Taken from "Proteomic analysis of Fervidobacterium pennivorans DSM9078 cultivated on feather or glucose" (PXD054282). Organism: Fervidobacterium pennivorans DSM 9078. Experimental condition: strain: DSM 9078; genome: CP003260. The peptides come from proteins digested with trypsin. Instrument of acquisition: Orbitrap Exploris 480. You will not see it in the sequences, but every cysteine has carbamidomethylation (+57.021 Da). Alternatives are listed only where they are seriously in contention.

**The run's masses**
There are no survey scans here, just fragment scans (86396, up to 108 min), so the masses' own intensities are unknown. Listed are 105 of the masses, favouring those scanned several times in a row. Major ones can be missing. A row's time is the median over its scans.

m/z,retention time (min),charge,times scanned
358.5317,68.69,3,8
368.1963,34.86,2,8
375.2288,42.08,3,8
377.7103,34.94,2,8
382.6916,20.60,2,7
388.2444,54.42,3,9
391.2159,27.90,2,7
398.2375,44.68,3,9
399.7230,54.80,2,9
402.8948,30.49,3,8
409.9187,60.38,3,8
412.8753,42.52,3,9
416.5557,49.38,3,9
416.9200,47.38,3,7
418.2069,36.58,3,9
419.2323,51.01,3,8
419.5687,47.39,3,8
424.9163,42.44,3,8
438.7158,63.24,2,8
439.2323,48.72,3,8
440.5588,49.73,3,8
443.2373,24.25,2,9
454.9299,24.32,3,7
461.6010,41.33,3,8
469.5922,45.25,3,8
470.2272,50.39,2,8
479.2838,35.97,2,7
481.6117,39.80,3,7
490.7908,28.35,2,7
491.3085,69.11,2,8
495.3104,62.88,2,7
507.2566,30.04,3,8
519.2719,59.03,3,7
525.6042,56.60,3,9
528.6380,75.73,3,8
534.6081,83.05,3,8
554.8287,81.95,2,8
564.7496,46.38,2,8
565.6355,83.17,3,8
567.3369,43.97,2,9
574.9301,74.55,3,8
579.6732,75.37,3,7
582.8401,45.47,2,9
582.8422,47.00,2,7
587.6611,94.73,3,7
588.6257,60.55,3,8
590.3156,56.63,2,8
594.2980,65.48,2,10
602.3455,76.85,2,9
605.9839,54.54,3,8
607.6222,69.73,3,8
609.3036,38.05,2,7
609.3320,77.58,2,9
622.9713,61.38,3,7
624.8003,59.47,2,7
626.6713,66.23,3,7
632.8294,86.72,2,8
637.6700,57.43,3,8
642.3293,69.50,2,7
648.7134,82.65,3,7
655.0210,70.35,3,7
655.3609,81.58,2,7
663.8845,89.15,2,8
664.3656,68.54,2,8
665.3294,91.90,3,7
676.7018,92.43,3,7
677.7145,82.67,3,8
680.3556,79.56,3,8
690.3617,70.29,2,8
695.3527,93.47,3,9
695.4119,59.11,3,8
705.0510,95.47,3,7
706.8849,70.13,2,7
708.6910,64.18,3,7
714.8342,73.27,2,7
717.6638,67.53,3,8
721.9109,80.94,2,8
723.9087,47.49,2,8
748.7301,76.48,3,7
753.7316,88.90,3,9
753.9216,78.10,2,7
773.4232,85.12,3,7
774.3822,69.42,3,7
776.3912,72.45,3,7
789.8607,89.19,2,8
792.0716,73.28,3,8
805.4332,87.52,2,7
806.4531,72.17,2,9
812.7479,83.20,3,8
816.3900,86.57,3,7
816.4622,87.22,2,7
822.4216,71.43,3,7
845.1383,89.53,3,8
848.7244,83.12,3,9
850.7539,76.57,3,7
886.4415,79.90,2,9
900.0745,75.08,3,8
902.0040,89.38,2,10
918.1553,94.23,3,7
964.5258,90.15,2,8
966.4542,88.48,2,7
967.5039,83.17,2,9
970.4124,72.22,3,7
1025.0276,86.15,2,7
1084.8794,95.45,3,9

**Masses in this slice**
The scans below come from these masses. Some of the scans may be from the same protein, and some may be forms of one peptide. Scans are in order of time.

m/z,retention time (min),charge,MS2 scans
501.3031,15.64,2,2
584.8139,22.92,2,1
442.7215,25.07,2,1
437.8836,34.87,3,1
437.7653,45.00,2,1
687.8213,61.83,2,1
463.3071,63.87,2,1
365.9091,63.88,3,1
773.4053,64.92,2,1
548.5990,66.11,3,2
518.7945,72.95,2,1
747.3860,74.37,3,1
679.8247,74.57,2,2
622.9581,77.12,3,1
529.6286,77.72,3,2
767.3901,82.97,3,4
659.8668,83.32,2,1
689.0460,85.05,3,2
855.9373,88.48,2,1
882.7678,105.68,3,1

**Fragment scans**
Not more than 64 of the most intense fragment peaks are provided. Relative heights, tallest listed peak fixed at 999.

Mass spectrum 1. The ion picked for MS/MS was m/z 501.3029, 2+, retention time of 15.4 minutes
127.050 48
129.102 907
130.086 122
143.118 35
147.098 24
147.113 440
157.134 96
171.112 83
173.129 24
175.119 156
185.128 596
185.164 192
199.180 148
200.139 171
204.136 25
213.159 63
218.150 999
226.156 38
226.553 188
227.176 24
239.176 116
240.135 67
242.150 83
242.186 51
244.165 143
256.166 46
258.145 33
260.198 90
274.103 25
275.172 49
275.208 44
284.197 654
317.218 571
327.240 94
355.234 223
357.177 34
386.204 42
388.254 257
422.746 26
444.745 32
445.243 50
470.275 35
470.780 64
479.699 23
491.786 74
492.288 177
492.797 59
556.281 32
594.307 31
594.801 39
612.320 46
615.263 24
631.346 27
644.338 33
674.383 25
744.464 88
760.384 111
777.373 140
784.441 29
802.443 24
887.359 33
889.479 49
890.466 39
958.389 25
Suggested sequence: none found

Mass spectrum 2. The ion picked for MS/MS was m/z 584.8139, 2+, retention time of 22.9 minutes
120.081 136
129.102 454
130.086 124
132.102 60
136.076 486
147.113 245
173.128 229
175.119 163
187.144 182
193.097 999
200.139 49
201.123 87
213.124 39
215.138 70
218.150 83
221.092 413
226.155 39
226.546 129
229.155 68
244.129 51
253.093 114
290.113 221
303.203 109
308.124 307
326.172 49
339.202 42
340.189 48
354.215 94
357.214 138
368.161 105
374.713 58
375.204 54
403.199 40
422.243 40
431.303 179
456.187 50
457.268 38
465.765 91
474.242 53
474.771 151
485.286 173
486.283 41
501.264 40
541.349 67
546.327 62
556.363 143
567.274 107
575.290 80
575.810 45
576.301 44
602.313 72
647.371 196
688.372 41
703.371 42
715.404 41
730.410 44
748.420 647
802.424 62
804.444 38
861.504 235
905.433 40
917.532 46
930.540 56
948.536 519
Suggested sequence: GYSLTTDKGVK - confident, 99%
Source protein: Alcohol dehydrogenase, class IV (Ferpe_1132, H9UCJ0)
Matched peaks: 147.113 [y_1] | 303.203 [y_3] | 546.327 [y_5] | 647.371 [y_6] | 748.420 [y_7] | 374.713 [y_7(2+)] | 861.504 [y_8] | 948.536 [y_9] | 474.771 [y_9(2+)] | 221.092 [b_2] | 308.124 [b_3] | 129.102 [y_1-H2O] | 130.086 [y_1-NH3] | 229.155 [y_2-NH3] | 730.410 [y_7-H2O] | 465.765 [y_9-H2O(2+)] | 290.113 [b_3-H2O] | 403.199 [b_4-H2O] | 905.433 [b_9-H2O] | 193.097 [a_2] | 575.810 [p-H2O(2+)] | 576.301 [p-NH3(2+)] | 173.128 [internal SL-CO] | 187.144 [internal LT-CO] | 201.123 [internal SL] | 215.138 [internal LT] | 244.129 [internal DK] | 136.076 [immonium Y]

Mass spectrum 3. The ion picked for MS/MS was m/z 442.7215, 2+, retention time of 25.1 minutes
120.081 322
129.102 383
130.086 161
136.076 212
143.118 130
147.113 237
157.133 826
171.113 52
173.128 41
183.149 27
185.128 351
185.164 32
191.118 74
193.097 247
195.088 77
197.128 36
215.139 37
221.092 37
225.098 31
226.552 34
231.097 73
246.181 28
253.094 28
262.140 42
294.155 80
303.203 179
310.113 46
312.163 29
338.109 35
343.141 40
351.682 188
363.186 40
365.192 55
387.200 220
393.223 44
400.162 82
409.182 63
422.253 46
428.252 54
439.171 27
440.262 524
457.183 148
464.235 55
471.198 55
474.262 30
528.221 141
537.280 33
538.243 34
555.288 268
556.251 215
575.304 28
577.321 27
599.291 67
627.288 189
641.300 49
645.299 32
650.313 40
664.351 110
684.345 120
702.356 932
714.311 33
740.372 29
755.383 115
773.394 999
Against scan 2, the neutral mass is about 284.18 Da lighter. The peaks in common include that scan's b_2 and y_1. Moved by the same mass: that scan's y_5 to 262.140 (y_2 here), y_6 to 363.186 (y_3 here), y_7 to 464.235 (y_4 here), y_8 to 577.321 (y_5 here), y_9 to 664.351 (y_6 here).
Suggested sequence: GYSLTTDK - fairly confident, 90%
Source protein: Alcohol dehydrogenase, class IV (Ferpe_1132, H9UCJ0)
Matched peaks: 147.113 [y_1] | 262.140 [y_2] | 363.186 [y_3] | 464.235 [y_4] | 577.321 [y_5] | 664.351 [y_6] | 221.092 [b_2] | 129.102 [y_1-H2O] | 130.086 [y_1-NH3] | 193.097 [a_2] | 136.076 [immonium Y]

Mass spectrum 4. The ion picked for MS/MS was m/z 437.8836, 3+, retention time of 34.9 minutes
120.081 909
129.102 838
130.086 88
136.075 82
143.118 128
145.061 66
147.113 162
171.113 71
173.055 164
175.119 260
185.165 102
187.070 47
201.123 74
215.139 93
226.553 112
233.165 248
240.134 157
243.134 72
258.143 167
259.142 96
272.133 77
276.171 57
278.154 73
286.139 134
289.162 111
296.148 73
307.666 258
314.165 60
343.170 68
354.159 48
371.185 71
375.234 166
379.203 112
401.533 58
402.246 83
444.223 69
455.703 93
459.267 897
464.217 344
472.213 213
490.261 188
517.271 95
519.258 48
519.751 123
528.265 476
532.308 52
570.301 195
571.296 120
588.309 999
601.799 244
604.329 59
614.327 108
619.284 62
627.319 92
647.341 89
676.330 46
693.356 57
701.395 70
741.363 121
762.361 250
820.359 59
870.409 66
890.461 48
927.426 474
Suggested sequence: GREEFSNLTMK - confident, 99%
Source protein: Trehalose/maltose hydrolase or phosphorylase (Ferpe_1597, H9UDR3)
Matched peaks: 147.113 [y_1] | 278.154 [y_2] | 379.203 [y_3] | 693.356 [y_6] | 343.170 [b_3] | 472.213 [b_4] | 619.284 [b_5] | 820.359 [b_7] | 129.102 [y_1-H2O] | 130.086 [y_1-NH3] | 588.309 [y_5-H2O] | 676.330 [y_6-NH3] | 444.223 [a_4] | 120.081 [immonium F]
Likely interfering peptide: DGLEGLNR (2+, m/z 437.22): 173.055 [b_2] | 175.119 [y_1] | 286.139 [b_3] | 289.162 [y_2] | 402.246 [y_3] | 459.267 [y_4] | 701.395 [y_6]

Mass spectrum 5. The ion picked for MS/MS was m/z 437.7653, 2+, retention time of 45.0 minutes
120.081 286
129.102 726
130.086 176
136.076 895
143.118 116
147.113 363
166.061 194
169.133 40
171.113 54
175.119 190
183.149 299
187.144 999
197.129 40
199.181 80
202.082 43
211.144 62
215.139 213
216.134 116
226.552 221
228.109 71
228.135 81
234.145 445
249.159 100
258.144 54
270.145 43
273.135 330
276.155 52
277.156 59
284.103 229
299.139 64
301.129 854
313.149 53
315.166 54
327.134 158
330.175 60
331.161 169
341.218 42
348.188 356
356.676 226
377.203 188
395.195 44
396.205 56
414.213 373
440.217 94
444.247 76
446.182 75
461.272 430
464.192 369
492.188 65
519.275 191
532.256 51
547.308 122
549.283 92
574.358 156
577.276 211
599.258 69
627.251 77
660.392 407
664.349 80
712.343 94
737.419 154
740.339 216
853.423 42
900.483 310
Suggested sequence: TILGITEK - fairly confident, 85% or other - doubtful, 15%
Source protein: Trehalose/maltose hydrolase or phosphorylase (Ferpe_1597, H9UDR3)
Matched peaks: 147.113 [y_1] | 276.155 [y_2] | 377.203 [y_3] | 547.308 [y_5] | 660.392 [y_6] | 215.139 [b_2] | 129.102 [y_1-H2O] | 130.086 [y_1-NH3] | 258.144 [y_2-H2O] | 197.129 [b_2-H2O] | 187.144 [a_2]
Likely interfering peptide: IYHYYILNSK (3+, m/z 438.57): 234.145 [y_2] | 277.156 [b_2] | 348.188 [y_3] | 414.213 [b_3] | 461.272 [y_4] | 574.358 [y_5] | 577.276 [b_4] | 737.419 [y_6] | 740.339 [b_5] | 853.423 [b_6] | 900.483 [y_7]

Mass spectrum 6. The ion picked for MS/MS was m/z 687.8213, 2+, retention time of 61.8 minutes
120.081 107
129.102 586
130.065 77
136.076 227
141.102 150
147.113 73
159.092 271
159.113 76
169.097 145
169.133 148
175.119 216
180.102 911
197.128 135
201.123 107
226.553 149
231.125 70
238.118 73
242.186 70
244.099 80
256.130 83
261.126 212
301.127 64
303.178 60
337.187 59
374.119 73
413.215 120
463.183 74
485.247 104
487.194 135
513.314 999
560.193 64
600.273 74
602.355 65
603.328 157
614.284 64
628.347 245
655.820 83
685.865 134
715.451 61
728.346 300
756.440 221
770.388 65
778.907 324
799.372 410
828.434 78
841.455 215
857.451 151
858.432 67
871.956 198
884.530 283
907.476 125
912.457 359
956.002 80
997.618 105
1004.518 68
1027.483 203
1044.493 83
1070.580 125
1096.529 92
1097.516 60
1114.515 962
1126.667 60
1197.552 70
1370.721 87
Suggested sequence: LM[+15.9949]SDLANEFYR - confident, 99%
Source protein: Alcohol dehydrogenase, class IV (Ferpe_1132, H9UCJ0)
Matched peaks: 175.119 [y_1] | 485.247 [y_3] | 799.372 [y_6] | 912.457 [y_7] | 1027.483 [y_8] | 1114.515 [y_9] | 261.126 [b_2] | 463.183 [b_4] | 1197.552 [y_10-CH4SO] | 197.128 [b_2-CH4SO] | 655.820 [p-CH4SO(2+)] | 120.081 [immonium F] | 136.076 [immonium Y]

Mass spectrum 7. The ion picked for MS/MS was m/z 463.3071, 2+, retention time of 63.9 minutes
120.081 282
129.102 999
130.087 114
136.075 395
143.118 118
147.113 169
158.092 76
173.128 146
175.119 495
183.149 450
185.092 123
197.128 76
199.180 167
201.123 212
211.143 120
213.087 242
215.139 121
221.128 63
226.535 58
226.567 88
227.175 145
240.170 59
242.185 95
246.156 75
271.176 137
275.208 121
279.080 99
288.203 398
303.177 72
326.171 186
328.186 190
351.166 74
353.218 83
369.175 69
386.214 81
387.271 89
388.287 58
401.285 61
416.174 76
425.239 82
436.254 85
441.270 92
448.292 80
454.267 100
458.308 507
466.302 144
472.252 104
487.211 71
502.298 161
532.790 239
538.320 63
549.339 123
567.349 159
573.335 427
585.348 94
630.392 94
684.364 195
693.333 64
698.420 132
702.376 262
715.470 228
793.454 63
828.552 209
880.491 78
Suggested sequence: PLDVLIKK - confident, 99%
Source protein: Trehalose/maltose hydrolase or phosphorylase (Ferpe_1597, H9UDR3)
Matched peaks: 147.113 [y_1] | 275.208 [y_2] | 388.287 [y_3] | 715.470 [y_6] | 828.552 [y_7] | 211.143 [b_2] | 326.171 [b_3] | 425.239 [b_4] | 538.320 [b_5] | 129.102 [y_1-H2O] | 130.087 [y_1-NH3] | 183.149 [a_2]

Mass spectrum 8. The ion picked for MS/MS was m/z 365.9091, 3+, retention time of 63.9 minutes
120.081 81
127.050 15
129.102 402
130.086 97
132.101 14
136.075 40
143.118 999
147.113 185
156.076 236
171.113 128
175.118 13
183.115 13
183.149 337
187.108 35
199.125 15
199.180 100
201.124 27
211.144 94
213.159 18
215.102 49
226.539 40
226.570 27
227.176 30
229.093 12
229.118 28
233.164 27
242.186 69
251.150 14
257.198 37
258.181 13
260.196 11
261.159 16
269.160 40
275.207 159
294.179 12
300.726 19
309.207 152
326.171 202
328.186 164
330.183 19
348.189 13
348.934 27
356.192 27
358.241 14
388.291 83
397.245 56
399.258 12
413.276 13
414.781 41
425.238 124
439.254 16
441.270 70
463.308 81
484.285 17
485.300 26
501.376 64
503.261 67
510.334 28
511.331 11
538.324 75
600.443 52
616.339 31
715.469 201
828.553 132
Relative to scan 7, this peptide measures about 170.11 Da heavier. The peaks in common include scan 7's y_1, y_2, y_3, y_6 and y_7.
Suggested sequence: GIPLDVLIKK - confident, 99%
Source protein: Trehalose/maltose hydrolase or phosphorylase (Ferpe_1597, H9UDR3)
Matched peaks: 147.113 [y_1] | 275.207 [y_2] | 388.291 [y_3] | 501.376 [y_4] | 600.443 [y_5] | 300.726 [y_5(2+)] | 715.469 [y_6] | 358.241 [y_6(2+)] | 828.553 [y_7] | 414.781 [y_7(2+)] | 463.308 [y_8(2+)] | 309.207 [y_8(3+)] | 171.113 [b_2] | 129.102 [y_1-H2O] | 130.086 [y_1-NH3] | 257.198 [y_2-H2O] | 258.181 [y_2-NH3] | 511.331 [y_9-NH3(2+)] | 143.118 [a_2] | 183.149 [internal IP-CO] | 187.108 [internal DV-CO] | 199.180 [internal LI-CO] | 201.124 [internal LD-CO] | 211.144 [internal IP] | 213.159 [internal VL] | 215.102 [internal DV] | 227.176 [internal LI] | 229.118 [internal LD] | 242.186 [internal IK] | 326.171 [internal PLD] | 328.186 [internal LDV] | 425.238 [internal PLDV] | 439.254 [internal IPLD] | 441.270 [internal LDVL] | 538.324 [internal PLDVL]

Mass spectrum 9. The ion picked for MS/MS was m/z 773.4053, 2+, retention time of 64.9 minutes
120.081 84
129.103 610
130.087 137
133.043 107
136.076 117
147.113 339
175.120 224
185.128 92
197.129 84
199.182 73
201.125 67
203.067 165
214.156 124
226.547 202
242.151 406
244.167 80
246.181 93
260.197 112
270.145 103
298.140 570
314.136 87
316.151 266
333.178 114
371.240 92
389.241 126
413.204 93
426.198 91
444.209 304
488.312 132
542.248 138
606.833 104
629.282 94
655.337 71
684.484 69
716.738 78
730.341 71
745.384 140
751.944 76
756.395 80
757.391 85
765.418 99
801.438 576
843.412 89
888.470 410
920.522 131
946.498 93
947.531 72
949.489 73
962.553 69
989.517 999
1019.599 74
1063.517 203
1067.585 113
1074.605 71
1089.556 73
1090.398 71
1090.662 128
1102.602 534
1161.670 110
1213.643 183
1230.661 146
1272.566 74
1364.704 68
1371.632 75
Suggested sequence: DSIQITSPSEVELK - tentative, 50% or DSIQITSPSEVEIK - tentative, 50%
The I/L forms fit the peaks equally well.
Source protein: Trehalose/maltose hydrolase or phosphorylase (Ferpe_1597, H9UDR3)
Matched peaks for the leading candidate: 147.113 [y_1] | 260.197 [y_2] | 389.241 [y_3] | 488.312 [y_4] | 801.438 [y_7] | 888.470 [y_8] | 989.517 [y_9] | 1102.602 [y_10] | 1230.661 [y_11] | 203.067 [b_2] | 316.151 [b_3] | 444.209 [b_4] | 129.103 [y_1-H2O] | 130.087 [y_1-NH3] | 1213.643 [y_11-NH3] | 606.833 [y_11-H2O(2+)] | 298.140 [b_3-H2O] | 426.198 [b_4-H2O] | 201.125 [internal SI] | 214.156 [internal IQ-CO] | 242.151 [internal IQ] | 314.136 [internal PSE] | 413.204 [internal PSEV] | 542.248 [internal PSEVE]

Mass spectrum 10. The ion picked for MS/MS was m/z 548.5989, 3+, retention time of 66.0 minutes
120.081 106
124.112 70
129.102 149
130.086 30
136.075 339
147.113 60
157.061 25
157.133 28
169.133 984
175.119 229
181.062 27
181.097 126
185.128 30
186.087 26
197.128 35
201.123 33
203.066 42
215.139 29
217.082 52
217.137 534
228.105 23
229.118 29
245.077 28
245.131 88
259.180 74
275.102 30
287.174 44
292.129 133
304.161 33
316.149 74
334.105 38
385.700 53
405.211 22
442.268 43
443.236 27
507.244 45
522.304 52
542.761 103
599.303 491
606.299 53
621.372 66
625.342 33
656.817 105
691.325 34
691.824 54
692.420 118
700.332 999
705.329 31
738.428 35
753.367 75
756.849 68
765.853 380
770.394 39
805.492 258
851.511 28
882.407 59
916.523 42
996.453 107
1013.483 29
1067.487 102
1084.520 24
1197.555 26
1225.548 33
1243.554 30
Suggested sequence: LMSDLANEFYRER - confident, 99%
Source protein: Alcohol dehydrogenase, class IV (Ferpe_1132, H9UCJ0)
Matched peaks: 175.119 [y_1] | 304.161 [y_2] | 770.394 [y_5] | 385.700 [y_5(2+)] | 1013.483 [y_7] | 507.244 [y_7(2+)] | 1084.520 [y_8] | 542.761 [y_8(2+)] | 599.303 [y_9(2+)] | 656.817 [y_10(2+)] | 700.332 [y_11(2+)] | 765.853 [y_12(2+)] | 245.131 [b_2] | 443.236 [y_3-NH3] | 606.299 [y_4-NH3] | 753.367 [y_5-NH3] | 882.407 [y_6-NH3] | 996.453 [y_7-NH3] | 1067.487 [y_8-NH3] | 691.325 [y_11-H2O(2+)] | 691.824 [y_11-NH3(2+)] | 756.849 [y_12-H2O(2+)] | 217.137 [a_2] | 157.133 [internal LA-CO] | 185.128 [internal LA] | 186.087 [internal AN] | 201.123 [internal DL-CO] | 203.066 [internal SD] | 229.118 [internal DL] | 316.149 [internal SDL] | 334.105 [internal MSD] | 120.081 [immonium F] | 136.075 [immonium Y]
Likely interfering peptide: YQLAVALYR (2+, m/z 548.81): 292.129 [b_2] | 405.211 [b_3] | 522.304 [y_4] | 621.372 [y_5] | 805.492 [y_7]

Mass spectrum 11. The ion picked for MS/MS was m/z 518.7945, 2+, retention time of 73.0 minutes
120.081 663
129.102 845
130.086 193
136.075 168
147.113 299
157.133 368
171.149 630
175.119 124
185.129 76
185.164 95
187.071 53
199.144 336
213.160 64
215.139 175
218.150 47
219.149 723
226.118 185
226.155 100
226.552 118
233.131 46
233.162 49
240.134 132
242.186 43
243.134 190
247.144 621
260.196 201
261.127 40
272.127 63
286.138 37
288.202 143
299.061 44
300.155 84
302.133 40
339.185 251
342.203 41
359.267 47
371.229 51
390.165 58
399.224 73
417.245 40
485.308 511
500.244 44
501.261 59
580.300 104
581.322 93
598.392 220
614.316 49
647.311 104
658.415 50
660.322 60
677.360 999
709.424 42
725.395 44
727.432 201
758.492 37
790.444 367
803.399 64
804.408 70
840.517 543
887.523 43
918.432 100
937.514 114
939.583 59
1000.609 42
Suggested sequence: VFLPYELR - confident, 99%
Source protein: Alcohol dehydrogenase, class IV (Ferpe_1132, H9UCJ0)
Matched peaks: 175.119 [y_1] | 288.202 [y_2] | 417.245 [y_3] | 677.360 [y_5] | 339.185 [y_5(2+)] | 790.444 [y_6] | 937.514 [y_7] | 247.144 [b_2] | 219.149 [a_2] | 390.165 [internal PYE] | 120.081 [immonium F] | 136.075 [immonium Y]

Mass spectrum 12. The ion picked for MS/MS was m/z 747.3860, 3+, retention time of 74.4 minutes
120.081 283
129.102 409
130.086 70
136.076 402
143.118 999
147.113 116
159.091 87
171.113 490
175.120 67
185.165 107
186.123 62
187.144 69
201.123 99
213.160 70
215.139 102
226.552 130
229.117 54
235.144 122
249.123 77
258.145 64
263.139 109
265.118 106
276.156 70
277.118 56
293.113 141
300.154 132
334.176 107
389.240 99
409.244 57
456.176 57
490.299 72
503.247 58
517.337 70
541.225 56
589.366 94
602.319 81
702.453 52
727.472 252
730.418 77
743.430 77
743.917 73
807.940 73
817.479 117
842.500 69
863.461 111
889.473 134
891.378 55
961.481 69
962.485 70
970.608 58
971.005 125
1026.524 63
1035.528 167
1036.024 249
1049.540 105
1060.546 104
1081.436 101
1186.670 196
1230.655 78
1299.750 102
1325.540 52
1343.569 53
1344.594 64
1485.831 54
Suggested sequence: AVEYYEWLSEKDPIKLEK - tentative, 50% or AVEYYEWLSEKDPLKLEK - tentative, 50%
The I/L forms fit the peaks equally well.
Source protein: Trehalose/maltose hydrolase or phosphorylase (Ferpe_1597, H9UDR3)
Matched peaks for the leading candidate: 147.113 [y_1] | 276.156 [y_2] | 389.240 [y_3] | 517.337 [y_4] | 727.472 [y_6] | 842.500 [y_7] | 1186.670 [y_10] | 1299.750 [y_11] | 1485.831 [y_12] | 807.940 [y_13(2+)] | 889.473 [y_14(2+)] | 971.005 [y_15(2+)] | 1035.528 [y_16(2+)] | 171.113 [b_2] | 300.154 [b_3] | 129.102 [y_1-H2O] | 130.086 [y_1-NH3] | 258.145 [y_2-H2O] | 962.485 [y_15-NH3(2+)] | 1026.524 [y_16-H2O(2+)] | 143.118 [a_2] | 201.123 [internal LS] | 229.117 [internal VE] | 265.118 [internal EY-CO] | 293.113 [internal EY] | 456.176 [internal EYY] | 136.076 [immonium Y] | 159.091 [immonium W] | 1036.024 [y_16(2+) isotope]
Likely interfering peptide: VYAVVNLDTLEEK (2+, m/z 746.90): 263.139 [b_2] | 334.176 [b_3] | 961.481 [y_8] | 1060.546 [y_9] | 1230.655 [y_11]

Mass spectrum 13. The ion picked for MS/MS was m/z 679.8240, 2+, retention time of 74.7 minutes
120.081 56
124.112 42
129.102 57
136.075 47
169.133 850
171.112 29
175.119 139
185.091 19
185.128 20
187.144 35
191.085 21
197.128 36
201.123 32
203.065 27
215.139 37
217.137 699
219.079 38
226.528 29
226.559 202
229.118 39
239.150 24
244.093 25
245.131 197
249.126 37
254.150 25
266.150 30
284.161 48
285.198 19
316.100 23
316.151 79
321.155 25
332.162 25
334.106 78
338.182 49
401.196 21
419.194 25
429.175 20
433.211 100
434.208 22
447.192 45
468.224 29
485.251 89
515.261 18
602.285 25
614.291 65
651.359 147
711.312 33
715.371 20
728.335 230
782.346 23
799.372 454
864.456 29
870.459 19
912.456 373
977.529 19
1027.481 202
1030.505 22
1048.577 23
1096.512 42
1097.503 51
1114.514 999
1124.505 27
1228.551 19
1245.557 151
Against scan 6, the neutral mass is about 15.99 Da lighter. The peaks in common include that scan's y_1, y_3, y_6, y_7, y_8 and y_9. Moved by the same mass: scan 6's b_2 to 245.131, b_4 to 447.192.
Suggested sequence: LMSDLANEFYR - confident, 99%
Source protein: Alcohol dehydrogenase, class IV (Ferpe_1132, H9UCJ0)
Matched peaks: 175.119 [y_1] | 338.182 [y_2] | 485.251 [y_3] | 614.291 [y_4] | 728.335 [y_5] | 799.372 [y_6] | 912.456 [y_7] | 1027.481 [y_8] | 1114.514 [y_9] | 1245.557 [y_10] | 245.131 [b_2] | 332.162 [b_3] | 447.192 [b_4] | 321.155 [y_2-NH3] | 468.224 [y_3-NH3] | 711.312 [y_5-NH3] | 782.346 [y_6-NH3] | 1096.512 [y_9-H2O] | 429.175 [b_4-H2O] | 217.137 [a_2] | 419.194 [a_4] | 185.128 [internal LA] | 191.085 [internal MS-CO] | 201.123 [internal DL-CO] | 203.065 [internal SD] | 219.079 [internal MS] | 229.118 [internal DL] | 244.093 [internal NE] | 316.151 [internal SDL] | 334.106 [internal MSD] | 120.081 [immonium F] | 136.075 [immonium Y]

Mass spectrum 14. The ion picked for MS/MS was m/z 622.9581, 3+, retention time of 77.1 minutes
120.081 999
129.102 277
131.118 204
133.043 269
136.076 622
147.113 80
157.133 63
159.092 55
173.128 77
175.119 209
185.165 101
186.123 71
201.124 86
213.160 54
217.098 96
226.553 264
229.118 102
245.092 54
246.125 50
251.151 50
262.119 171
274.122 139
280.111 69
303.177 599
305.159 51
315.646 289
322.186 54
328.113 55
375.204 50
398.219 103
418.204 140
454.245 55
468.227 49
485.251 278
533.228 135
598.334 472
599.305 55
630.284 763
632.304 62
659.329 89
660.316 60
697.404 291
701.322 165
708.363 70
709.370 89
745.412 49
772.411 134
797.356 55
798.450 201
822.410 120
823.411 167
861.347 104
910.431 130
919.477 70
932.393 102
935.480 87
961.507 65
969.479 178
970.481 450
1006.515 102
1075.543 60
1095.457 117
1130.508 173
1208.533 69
Suggested sequence: FNLFHLYACAPDDQR - confident, 99%
Source protein: Trehalose/maltose hydrolase or phosphorylase (Ferpe_1597, H9UDR3)
Matched peaks: 175.119 [y_1] | 303.177 [y_2] | 418.204 [y_3] | 533.228 [y_4] | 630.284 [y_5] | 315.646 [y_5(2+)] | 701.322 [y_6] | 861.347 [y_7] | 932.393 [y_8] | 1095.457 [y_9] | 1208.533 [y_10] | 262.119 [b_2] | 375.204 [b_3] | 659.329 [b_5] | 772.411 [b_6] | 935.480 [b_7] | 1006.515 [b_8] | 245.092 [b_2-NH3] | 251.151 [internal HL] | 328.113 [internal PDD] | 398.219 [internal LFH] | 485.251 [internal HLYA] | 120.081 [immonium F] | 133.043 [immonium C(cam)] | 136.076 [immonium Y]

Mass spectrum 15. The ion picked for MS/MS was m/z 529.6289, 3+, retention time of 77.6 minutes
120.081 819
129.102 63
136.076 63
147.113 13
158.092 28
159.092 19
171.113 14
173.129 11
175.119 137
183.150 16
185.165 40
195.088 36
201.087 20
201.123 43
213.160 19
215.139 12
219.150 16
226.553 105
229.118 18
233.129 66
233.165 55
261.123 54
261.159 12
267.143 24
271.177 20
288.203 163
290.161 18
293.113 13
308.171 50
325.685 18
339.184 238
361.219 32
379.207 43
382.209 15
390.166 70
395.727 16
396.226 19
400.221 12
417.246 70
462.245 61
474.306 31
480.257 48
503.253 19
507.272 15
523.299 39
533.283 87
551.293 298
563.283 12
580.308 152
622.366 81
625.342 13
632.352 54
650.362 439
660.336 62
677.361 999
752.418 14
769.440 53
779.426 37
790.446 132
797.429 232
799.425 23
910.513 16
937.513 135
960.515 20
Against scan 11, this peptide measures about 550.29 Da heavier. The peaks in common include that scan's y_1, y_2, y_3, y_5, y_5(2+), y_6 and y_7. Moved by the same mass: that scan's b_2 to 797.429 (b_8 here).
Suggested sequence: HGLATAVFLPYELR - confident, 99%
Source protein: Alcohol dehydrogenase, class IV (Ferpe_1132, H9UCJ0)
Matched peaks: 175.119 [y_1] | 288.203 [y_2] | 417.246 [y_3] | 580.308 [y_4] | 677.361 [y_5] | 339.184 [y_5(2+)] | 790.446 [y_6] | 395.727 [y_6(2+)] | 937.513 [y_7] | 195.088 [b_2] | 308.171 [b_3] | 379.207 [b_4] | 480.257 [b_5] | 551.293 [b_6] | 650.362 [b_7] | 325.685 [b_7(2+)] | 797.429 [b_8] | 910.513 [b_9] | 158.092 [y_1-NH3] | 271.177 [y_2-NH3] | 400.221 [y_3-NH3] | 563.283 [y_4-NH3] | 660.336 [y_5-NH3] | 290.161 [b_3-H2O] | 462.245 [b_5-H2O] | 533.283 [b_6-H2O] | 267.143 [b_6-H2O(2+)] | 632.352 [b_7-H2O] | 779.426 [b_8-H2O] | 523.299 [a_6] | 622.366 [a_7] | 769.440 [a_8] | 171.113 [internal GL] | 233.129 [internal PY-CO] | 233.165 [internal FL-CO] | 261.123 [internal PY] | 261.159 [internal FL] | 293.113 [internal YE] | 390.166 [internal PYE] | 503.253 [internal LPYE] | 120.081 [immonium F] | 136.076 [immonium Y]

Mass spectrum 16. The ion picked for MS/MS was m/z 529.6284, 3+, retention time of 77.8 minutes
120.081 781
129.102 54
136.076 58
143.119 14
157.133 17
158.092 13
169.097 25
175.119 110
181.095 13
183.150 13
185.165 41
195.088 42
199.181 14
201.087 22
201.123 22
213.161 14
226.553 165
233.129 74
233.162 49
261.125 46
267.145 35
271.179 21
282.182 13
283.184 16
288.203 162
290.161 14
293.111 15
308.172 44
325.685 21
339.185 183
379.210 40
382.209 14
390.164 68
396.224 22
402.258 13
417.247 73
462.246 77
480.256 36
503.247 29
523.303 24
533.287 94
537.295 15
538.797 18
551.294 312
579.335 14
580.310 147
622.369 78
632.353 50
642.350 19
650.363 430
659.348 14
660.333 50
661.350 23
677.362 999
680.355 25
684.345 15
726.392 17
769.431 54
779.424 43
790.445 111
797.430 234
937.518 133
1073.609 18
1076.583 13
The same precursor as scan 15 and at about the same time. The peaks in common include scan 15's y_1, y_2, y_3, y_4, y_5, y_5(2+), y_6 and y_7.
Suggested sequence: HGLATAVFLPYELR - confident, 99%
Source protein: Alcohol dehydrogenase, class IV (Ferpe_1132, H9UCJ0)
Matched peaks: 175.119 [y_1] | 288.203 [y_2] | 417.247 [y_3] | 580.310 [y_4] | 677.362 [y_5] | 339.185 [y_5(2+)] | 790.445 [y_6] | 937.518 [y_7] | 195.088 [b_2] | 308.172 [b_3] | 379.210 [b_4] | 480.256 [b_5] | 551.294 [b_6] | 650.363 [b_7] | 325.685 [b_7(2+)] | 797.430 [b_8] | 158.092 [y_1-NH3] | 271.179 [y_2-NH3] | 659.348 [y_5-H2O] | 660.333 [y_5-NH3] | 290.161 [b_3-H2O] | 462.246 [b_5-H2O] | 533.287 [b_6-H2O] | 267.145 [b_6-H2O(2+)] | 632.353 [b_7-H2O] | 779.424 [b_8-H2O] | 523.303 [a_6] | 622.369 [a_7] | 769.431 [a_8] | 233.129 [internal PY-CO] | 261.125 [internal PY] | 293.111 [internal YE] | 390.164 [internal PYE] | 503.247 [internal LPYE] | 120.081 [immonium F] | 136.076 [immonium Y]

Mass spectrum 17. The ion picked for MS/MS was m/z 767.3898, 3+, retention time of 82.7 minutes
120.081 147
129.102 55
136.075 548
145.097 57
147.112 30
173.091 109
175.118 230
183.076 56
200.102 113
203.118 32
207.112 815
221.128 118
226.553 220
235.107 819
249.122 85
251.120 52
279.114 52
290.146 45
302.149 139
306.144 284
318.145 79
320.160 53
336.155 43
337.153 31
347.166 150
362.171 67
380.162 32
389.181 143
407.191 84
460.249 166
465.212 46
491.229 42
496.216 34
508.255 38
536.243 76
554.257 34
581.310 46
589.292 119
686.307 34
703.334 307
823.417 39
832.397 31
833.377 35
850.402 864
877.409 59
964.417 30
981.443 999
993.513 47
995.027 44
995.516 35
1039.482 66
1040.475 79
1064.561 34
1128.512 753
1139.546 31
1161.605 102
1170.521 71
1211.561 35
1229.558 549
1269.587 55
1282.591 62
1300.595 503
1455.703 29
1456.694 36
Suggested sequence: unidentified
Seems to contain ions of: AYATFMFNELGDR (2+, m/z 767.85): 175.118 [y_1] | 235.107 [b_2] | 290.146 [y_2] | 306.144 [b_3] | 347.166 [y_3] | 407.191 [b_4] | 460.249 [y_4] | 554.257 [b_5] | 589.292 [y_5] | 703.334 [y_6] | 850.402 [y_7] | 981.443 [y_8] | 1128.512 [y_9] | 1229.558 [y_10] | 1300.595 [y_11]

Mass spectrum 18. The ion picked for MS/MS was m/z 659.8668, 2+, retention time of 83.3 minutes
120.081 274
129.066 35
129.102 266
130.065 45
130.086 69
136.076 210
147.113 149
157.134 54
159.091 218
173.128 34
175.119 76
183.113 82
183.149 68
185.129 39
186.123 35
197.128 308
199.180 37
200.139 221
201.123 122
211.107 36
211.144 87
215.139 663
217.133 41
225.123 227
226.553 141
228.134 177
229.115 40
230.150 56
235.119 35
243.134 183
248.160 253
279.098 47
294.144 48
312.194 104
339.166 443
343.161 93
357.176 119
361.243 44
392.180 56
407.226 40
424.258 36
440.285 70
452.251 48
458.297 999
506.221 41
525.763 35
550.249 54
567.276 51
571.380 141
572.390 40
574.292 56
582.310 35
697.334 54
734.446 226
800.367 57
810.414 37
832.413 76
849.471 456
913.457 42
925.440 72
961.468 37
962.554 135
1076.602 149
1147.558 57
Suggested sequence: ELNLDYLPLTK - confident, 99%
Source protein: Trehalose/maltose hydrolase or phosphorylase (Ferpe_1597, H9UDR3)
Matched peaks: 147.113 [y_1] | 248.160 [y_2] | 361.243 [y_3] | 458.297 [y_4] | 571.380 [y_5] | 734.446 [y_6] | 849.471 [y_7] | 962.554 [y_8] | 1076.602 [y_9] | 243.134 [b_2] | 357.176 [b_3] | 129.102 [y_1-H2O] | 130.086 [y_1-NH3] | 230.150 [y_2-H2O] | 440.285 [y_4-H2O] | 225.123 [b_2-H2O] | 339.166 [b_3-H2O] | 452.251 [b_4-H2O] | 567.276 [b_5-H2O] | 215.139 [a_2] | 183.149 [internal LP-CO] | 200.139 [internal LN-CO] | 211.144 [internal LP] | 228.134 [internal LN] | 279.098 [internal DY] | 312.194 [internal PLT] | 343.161 [internal NLD] | 392.180 [internal LDY] | 506.221 [internal NLDY] | 136.076 [immonium Y]

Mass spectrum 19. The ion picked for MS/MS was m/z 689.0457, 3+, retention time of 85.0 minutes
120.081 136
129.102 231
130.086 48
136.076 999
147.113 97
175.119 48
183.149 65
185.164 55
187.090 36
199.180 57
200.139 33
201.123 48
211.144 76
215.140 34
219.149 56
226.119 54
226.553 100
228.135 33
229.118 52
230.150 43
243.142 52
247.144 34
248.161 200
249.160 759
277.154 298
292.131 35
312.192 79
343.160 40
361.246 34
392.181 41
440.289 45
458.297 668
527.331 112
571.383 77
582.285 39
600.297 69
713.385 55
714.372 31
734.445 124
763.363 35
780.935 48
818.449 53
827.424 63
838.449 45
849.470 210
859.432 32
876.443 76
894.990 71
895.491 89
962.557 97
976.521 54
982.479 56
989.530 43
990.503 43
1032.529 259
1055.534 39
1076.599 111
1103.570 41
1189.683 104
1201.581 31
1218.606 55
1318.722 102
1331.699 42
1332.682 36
Compared with scan 18, this peptide measures about 746.40 Da heavier. The peaks in common include scan 18's y_2, y_3, y_4, y_5, y_6, y_7, y_8 and y_9. Shifted by that mass: that scan's b_2 to 989.530 (b_8 here), b_3 to 1103.570 (b_9 here).
Suggested sequence: IYLDNKELNLDYLPLTK - confident, 99%
Source protein: Trehalose/maltose hydrolase or phosphorylase (Ferpe_1597, H9UDR3)
Matched peaks: 147.113 [y_1] | 248.161 [y_2] | 361.246 [y_3] | 458.297 [y_4] | 571.383 [y_5] | 734.445 [y_6] | 849.470 [y_7] | 962.557 [y_8] | 1076.599 [y_9] | 1189.683 [y_10] | 1318.722 [y_11] | 780.935 [y_13(2+)] | 838.449 [y_14(2+)] | 894.990 [y_15(2+)] | 976.521 [y_16(2+)] | 277.154 [b_2] | 876.443 [b_7] | 989.530 [b_8] | 1103.570 [b_9] | 129.102 [y_1-H2O] | 130.086 [y_1-NH3] | 230.150 [y_2-H2O] | 440.289 [y_4-H2O] | 249.160 [a_2] | 183.149 [internal LP-CO] | 200.139 [internal LN-CO] | 201.123 [internal LD-CO] | 211.144 [internal LP] | 215.140 [internal LT] | 228.135 [internal LN] | 229.118 [internal LD] | 312.192 [internal PLT] | 343.160 [internal LDN] | 392.181 [internal YLD] | 136.076 [immonium Y] | 895.491 [y_15(2+) isotope]

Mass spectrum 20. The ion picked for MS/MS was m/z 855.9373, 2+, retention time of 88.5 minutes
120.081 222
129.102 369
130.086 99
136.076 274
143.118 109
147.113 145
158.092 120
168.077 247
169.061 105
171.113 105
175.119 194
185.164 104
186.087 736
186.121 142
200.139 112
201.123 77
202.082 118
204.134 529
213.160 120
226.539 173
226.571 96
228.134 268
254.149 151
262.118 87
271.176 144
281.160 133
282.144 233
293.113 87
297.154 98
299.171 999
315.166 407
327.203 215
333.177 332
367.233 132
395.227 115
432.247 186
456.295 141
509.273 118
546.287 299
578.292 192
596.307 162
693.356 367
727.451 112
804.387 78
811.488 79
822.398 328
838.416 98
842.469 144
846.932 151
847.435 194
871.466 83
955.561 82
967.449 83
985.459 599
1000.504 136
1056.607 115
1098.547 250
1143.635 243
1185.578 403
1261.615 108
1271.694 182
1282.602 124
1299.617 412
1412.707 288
Suggested sequence: QGILNSLYEFNVEGK - confident, 99%
Source protein: Trehalose/maltose hydrolase or phosphorylase (Ferpe_1597, H9UDR3)
Matched peaks: 147.113 [y_1] | 204.134 [y_2] | 333.177 [y_3] | 432.247 [y_4] | 546.287 [y_5] | 693.356 [y_6] | 822.398 [y_7] | 985.459 [y_8] | 1098.547 [y_9] | 1185.578 [y_10] | 1299.617 [y_11] | 1412.707 [y_12] | 186.087 [b_2] | 299.171 [b_3] | 129.102 [y_1-H2O] | 130.086 [y_1-NH3] | 315.166 [y_3-H2O] | 804.387 [y_7-H2O] | 967.449 [y_8-H2O] | 1282.602 [y_11-NH3] | 168.077 [b_2-H2O] | 169.061 [b_2-NH3] | 281.160 [b_3-H2O] | 282.144 [b_3-NH3] | 395.227 [b_4-NH3] | 509.273 [b_5-NH3] | 596.307 [b_6-NH3] | 871.466 [b_8-H2O] | 1000.504 [b_9-H2O] | 1261.615 [b_11-H2O] | 158.092 [a_2] | 271.176 [a_3] | 846.932 [p-H2O(2+)] | 143.118 [internal GI-CO] | 171.113 [internal GI] | 200.139 [internal LN-CO] | 201.123 [internal SL] | 202.082 [internal NS] | 228.134 [internal LN] | 262.118 [internal FN] | 293.113 [internal YE] | 120.081 [immonium F] | 136.076 [immonium Y] | 847.435 [p-H2O(2+) isotope]

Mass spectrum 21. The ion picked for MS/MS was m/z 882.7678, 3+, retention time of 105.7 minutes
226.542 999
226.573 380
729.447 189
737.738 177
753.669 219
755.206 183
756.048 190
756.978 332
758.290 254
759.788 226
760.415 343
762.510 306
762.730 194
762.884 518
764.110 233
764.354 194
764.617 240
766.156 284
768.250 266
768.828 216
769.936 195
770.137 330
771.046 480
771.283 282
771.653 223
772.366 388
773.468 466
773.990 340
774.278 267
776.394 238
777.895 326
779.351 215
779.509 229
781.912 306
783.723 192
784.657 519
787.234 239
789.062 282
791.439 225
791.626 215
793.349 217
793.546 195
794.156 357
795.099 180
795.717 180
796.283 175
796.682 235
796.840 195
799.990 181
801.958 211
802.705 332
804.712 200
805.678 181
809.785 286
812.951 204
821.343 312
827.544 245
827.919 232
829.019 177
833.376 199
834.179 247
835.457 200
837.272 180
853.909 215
Suggested sequence: no confident match

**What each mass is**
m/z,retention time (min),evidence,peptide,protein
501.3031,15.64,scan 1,not assigned,-
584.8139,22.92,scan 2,GYSLTTDKGVK,"Alcohol dehydrogenase, class IV (H9UCJ0)"
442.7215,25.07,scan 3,GYSLTTDK,"Alcohol dehydrogenase, class IV (H9UCJ0)"
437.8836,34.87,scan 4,GREEFSNLTMK,Trehalose/maltose hydrolase or phosphorylase (H9UDR3)
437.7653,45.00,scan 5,TILGITEK,Trehalose/maltose hydrolase or phosphorylase (H9UDR3)
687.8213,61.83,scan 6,LM[+15.9949]SDLANEFYR,"Alcohol dehydrogenase, class IV (H9UCJ0)"
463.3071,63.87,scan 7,PLDVLIKK,Trehalose/maltose hydrolase or phosphorylase (H9UDR3)
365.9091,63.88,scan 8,GIPLDVLIKK,Trehalose/maltose hydrolase or phosphorylase (H9UDR3)
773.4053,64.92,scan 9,DSIQITSPSEVELK (I or L uncertain),Trehalose/maltose hydrolase or phosphorylase (H9UDR3)
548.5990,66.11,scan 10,LMSDLANEFYRER,"Alcohol dehydrogenase, class IV (H9UCJ0)"
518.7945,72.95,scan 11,VFLPYELR,"Alcohol dehydrogenase, class IV (H9UCJ0)"
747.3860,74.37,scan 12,AVEYYEWLSEKDPIKLEK (I or L uncertain),Trehalose/maltose hydrolase or phosphorylase (H9UDR3)
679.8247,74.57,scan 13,LMSDLANEFYR,"Alcohol dehydrogenase, class IV (H9UCJ0)"
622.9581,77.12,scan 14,FNLFHLYACAPDDQR,Trehalose/maltose hydrolase or phosphorylase (H9UDR3)
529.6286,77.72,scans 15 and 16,HGLATAVFLPYELR,"Alcohol dehydrogenase, class IV (H9UCJ0)"
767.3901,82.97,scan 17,not assigned,-
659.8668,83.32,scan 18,ELNLDYLPLTK,Trehalose/maltose hydrolase or phosphorylase (H9UDR3)
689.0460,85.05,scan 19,IYLDNKELNLDYLPLTK,Trehalose/maltose hydrolase or phosphorylase (H9UDR3)
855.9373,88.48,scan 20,QGILNSLYEFNVEGK,Trehalose/maltose hydrolase or phosphorylase (H9UDR3)
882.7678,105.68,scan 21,not assigned,-

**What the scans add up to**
- Scans 2, 3, 6, 10, 11, 13, 15 and 16: 6 peptides of Alcohol dehydrogenase, class IV (Ferpe_1132, H9UCJ0). These scans cover residues 220-232 and 256-280 of its 358 residues.
- Scans 4, 5, 7, 8, 9, 12, 14, 18, 19 and 20: 10 peptides of Trehalose/maltose hydrolase or phosphorylase (Ferpe_1597, H9UDR3). These scans cover residues 37-47, 76-92, 101-115, 318-332, 513-530, 533-540 and 730-753 of its 770 residues.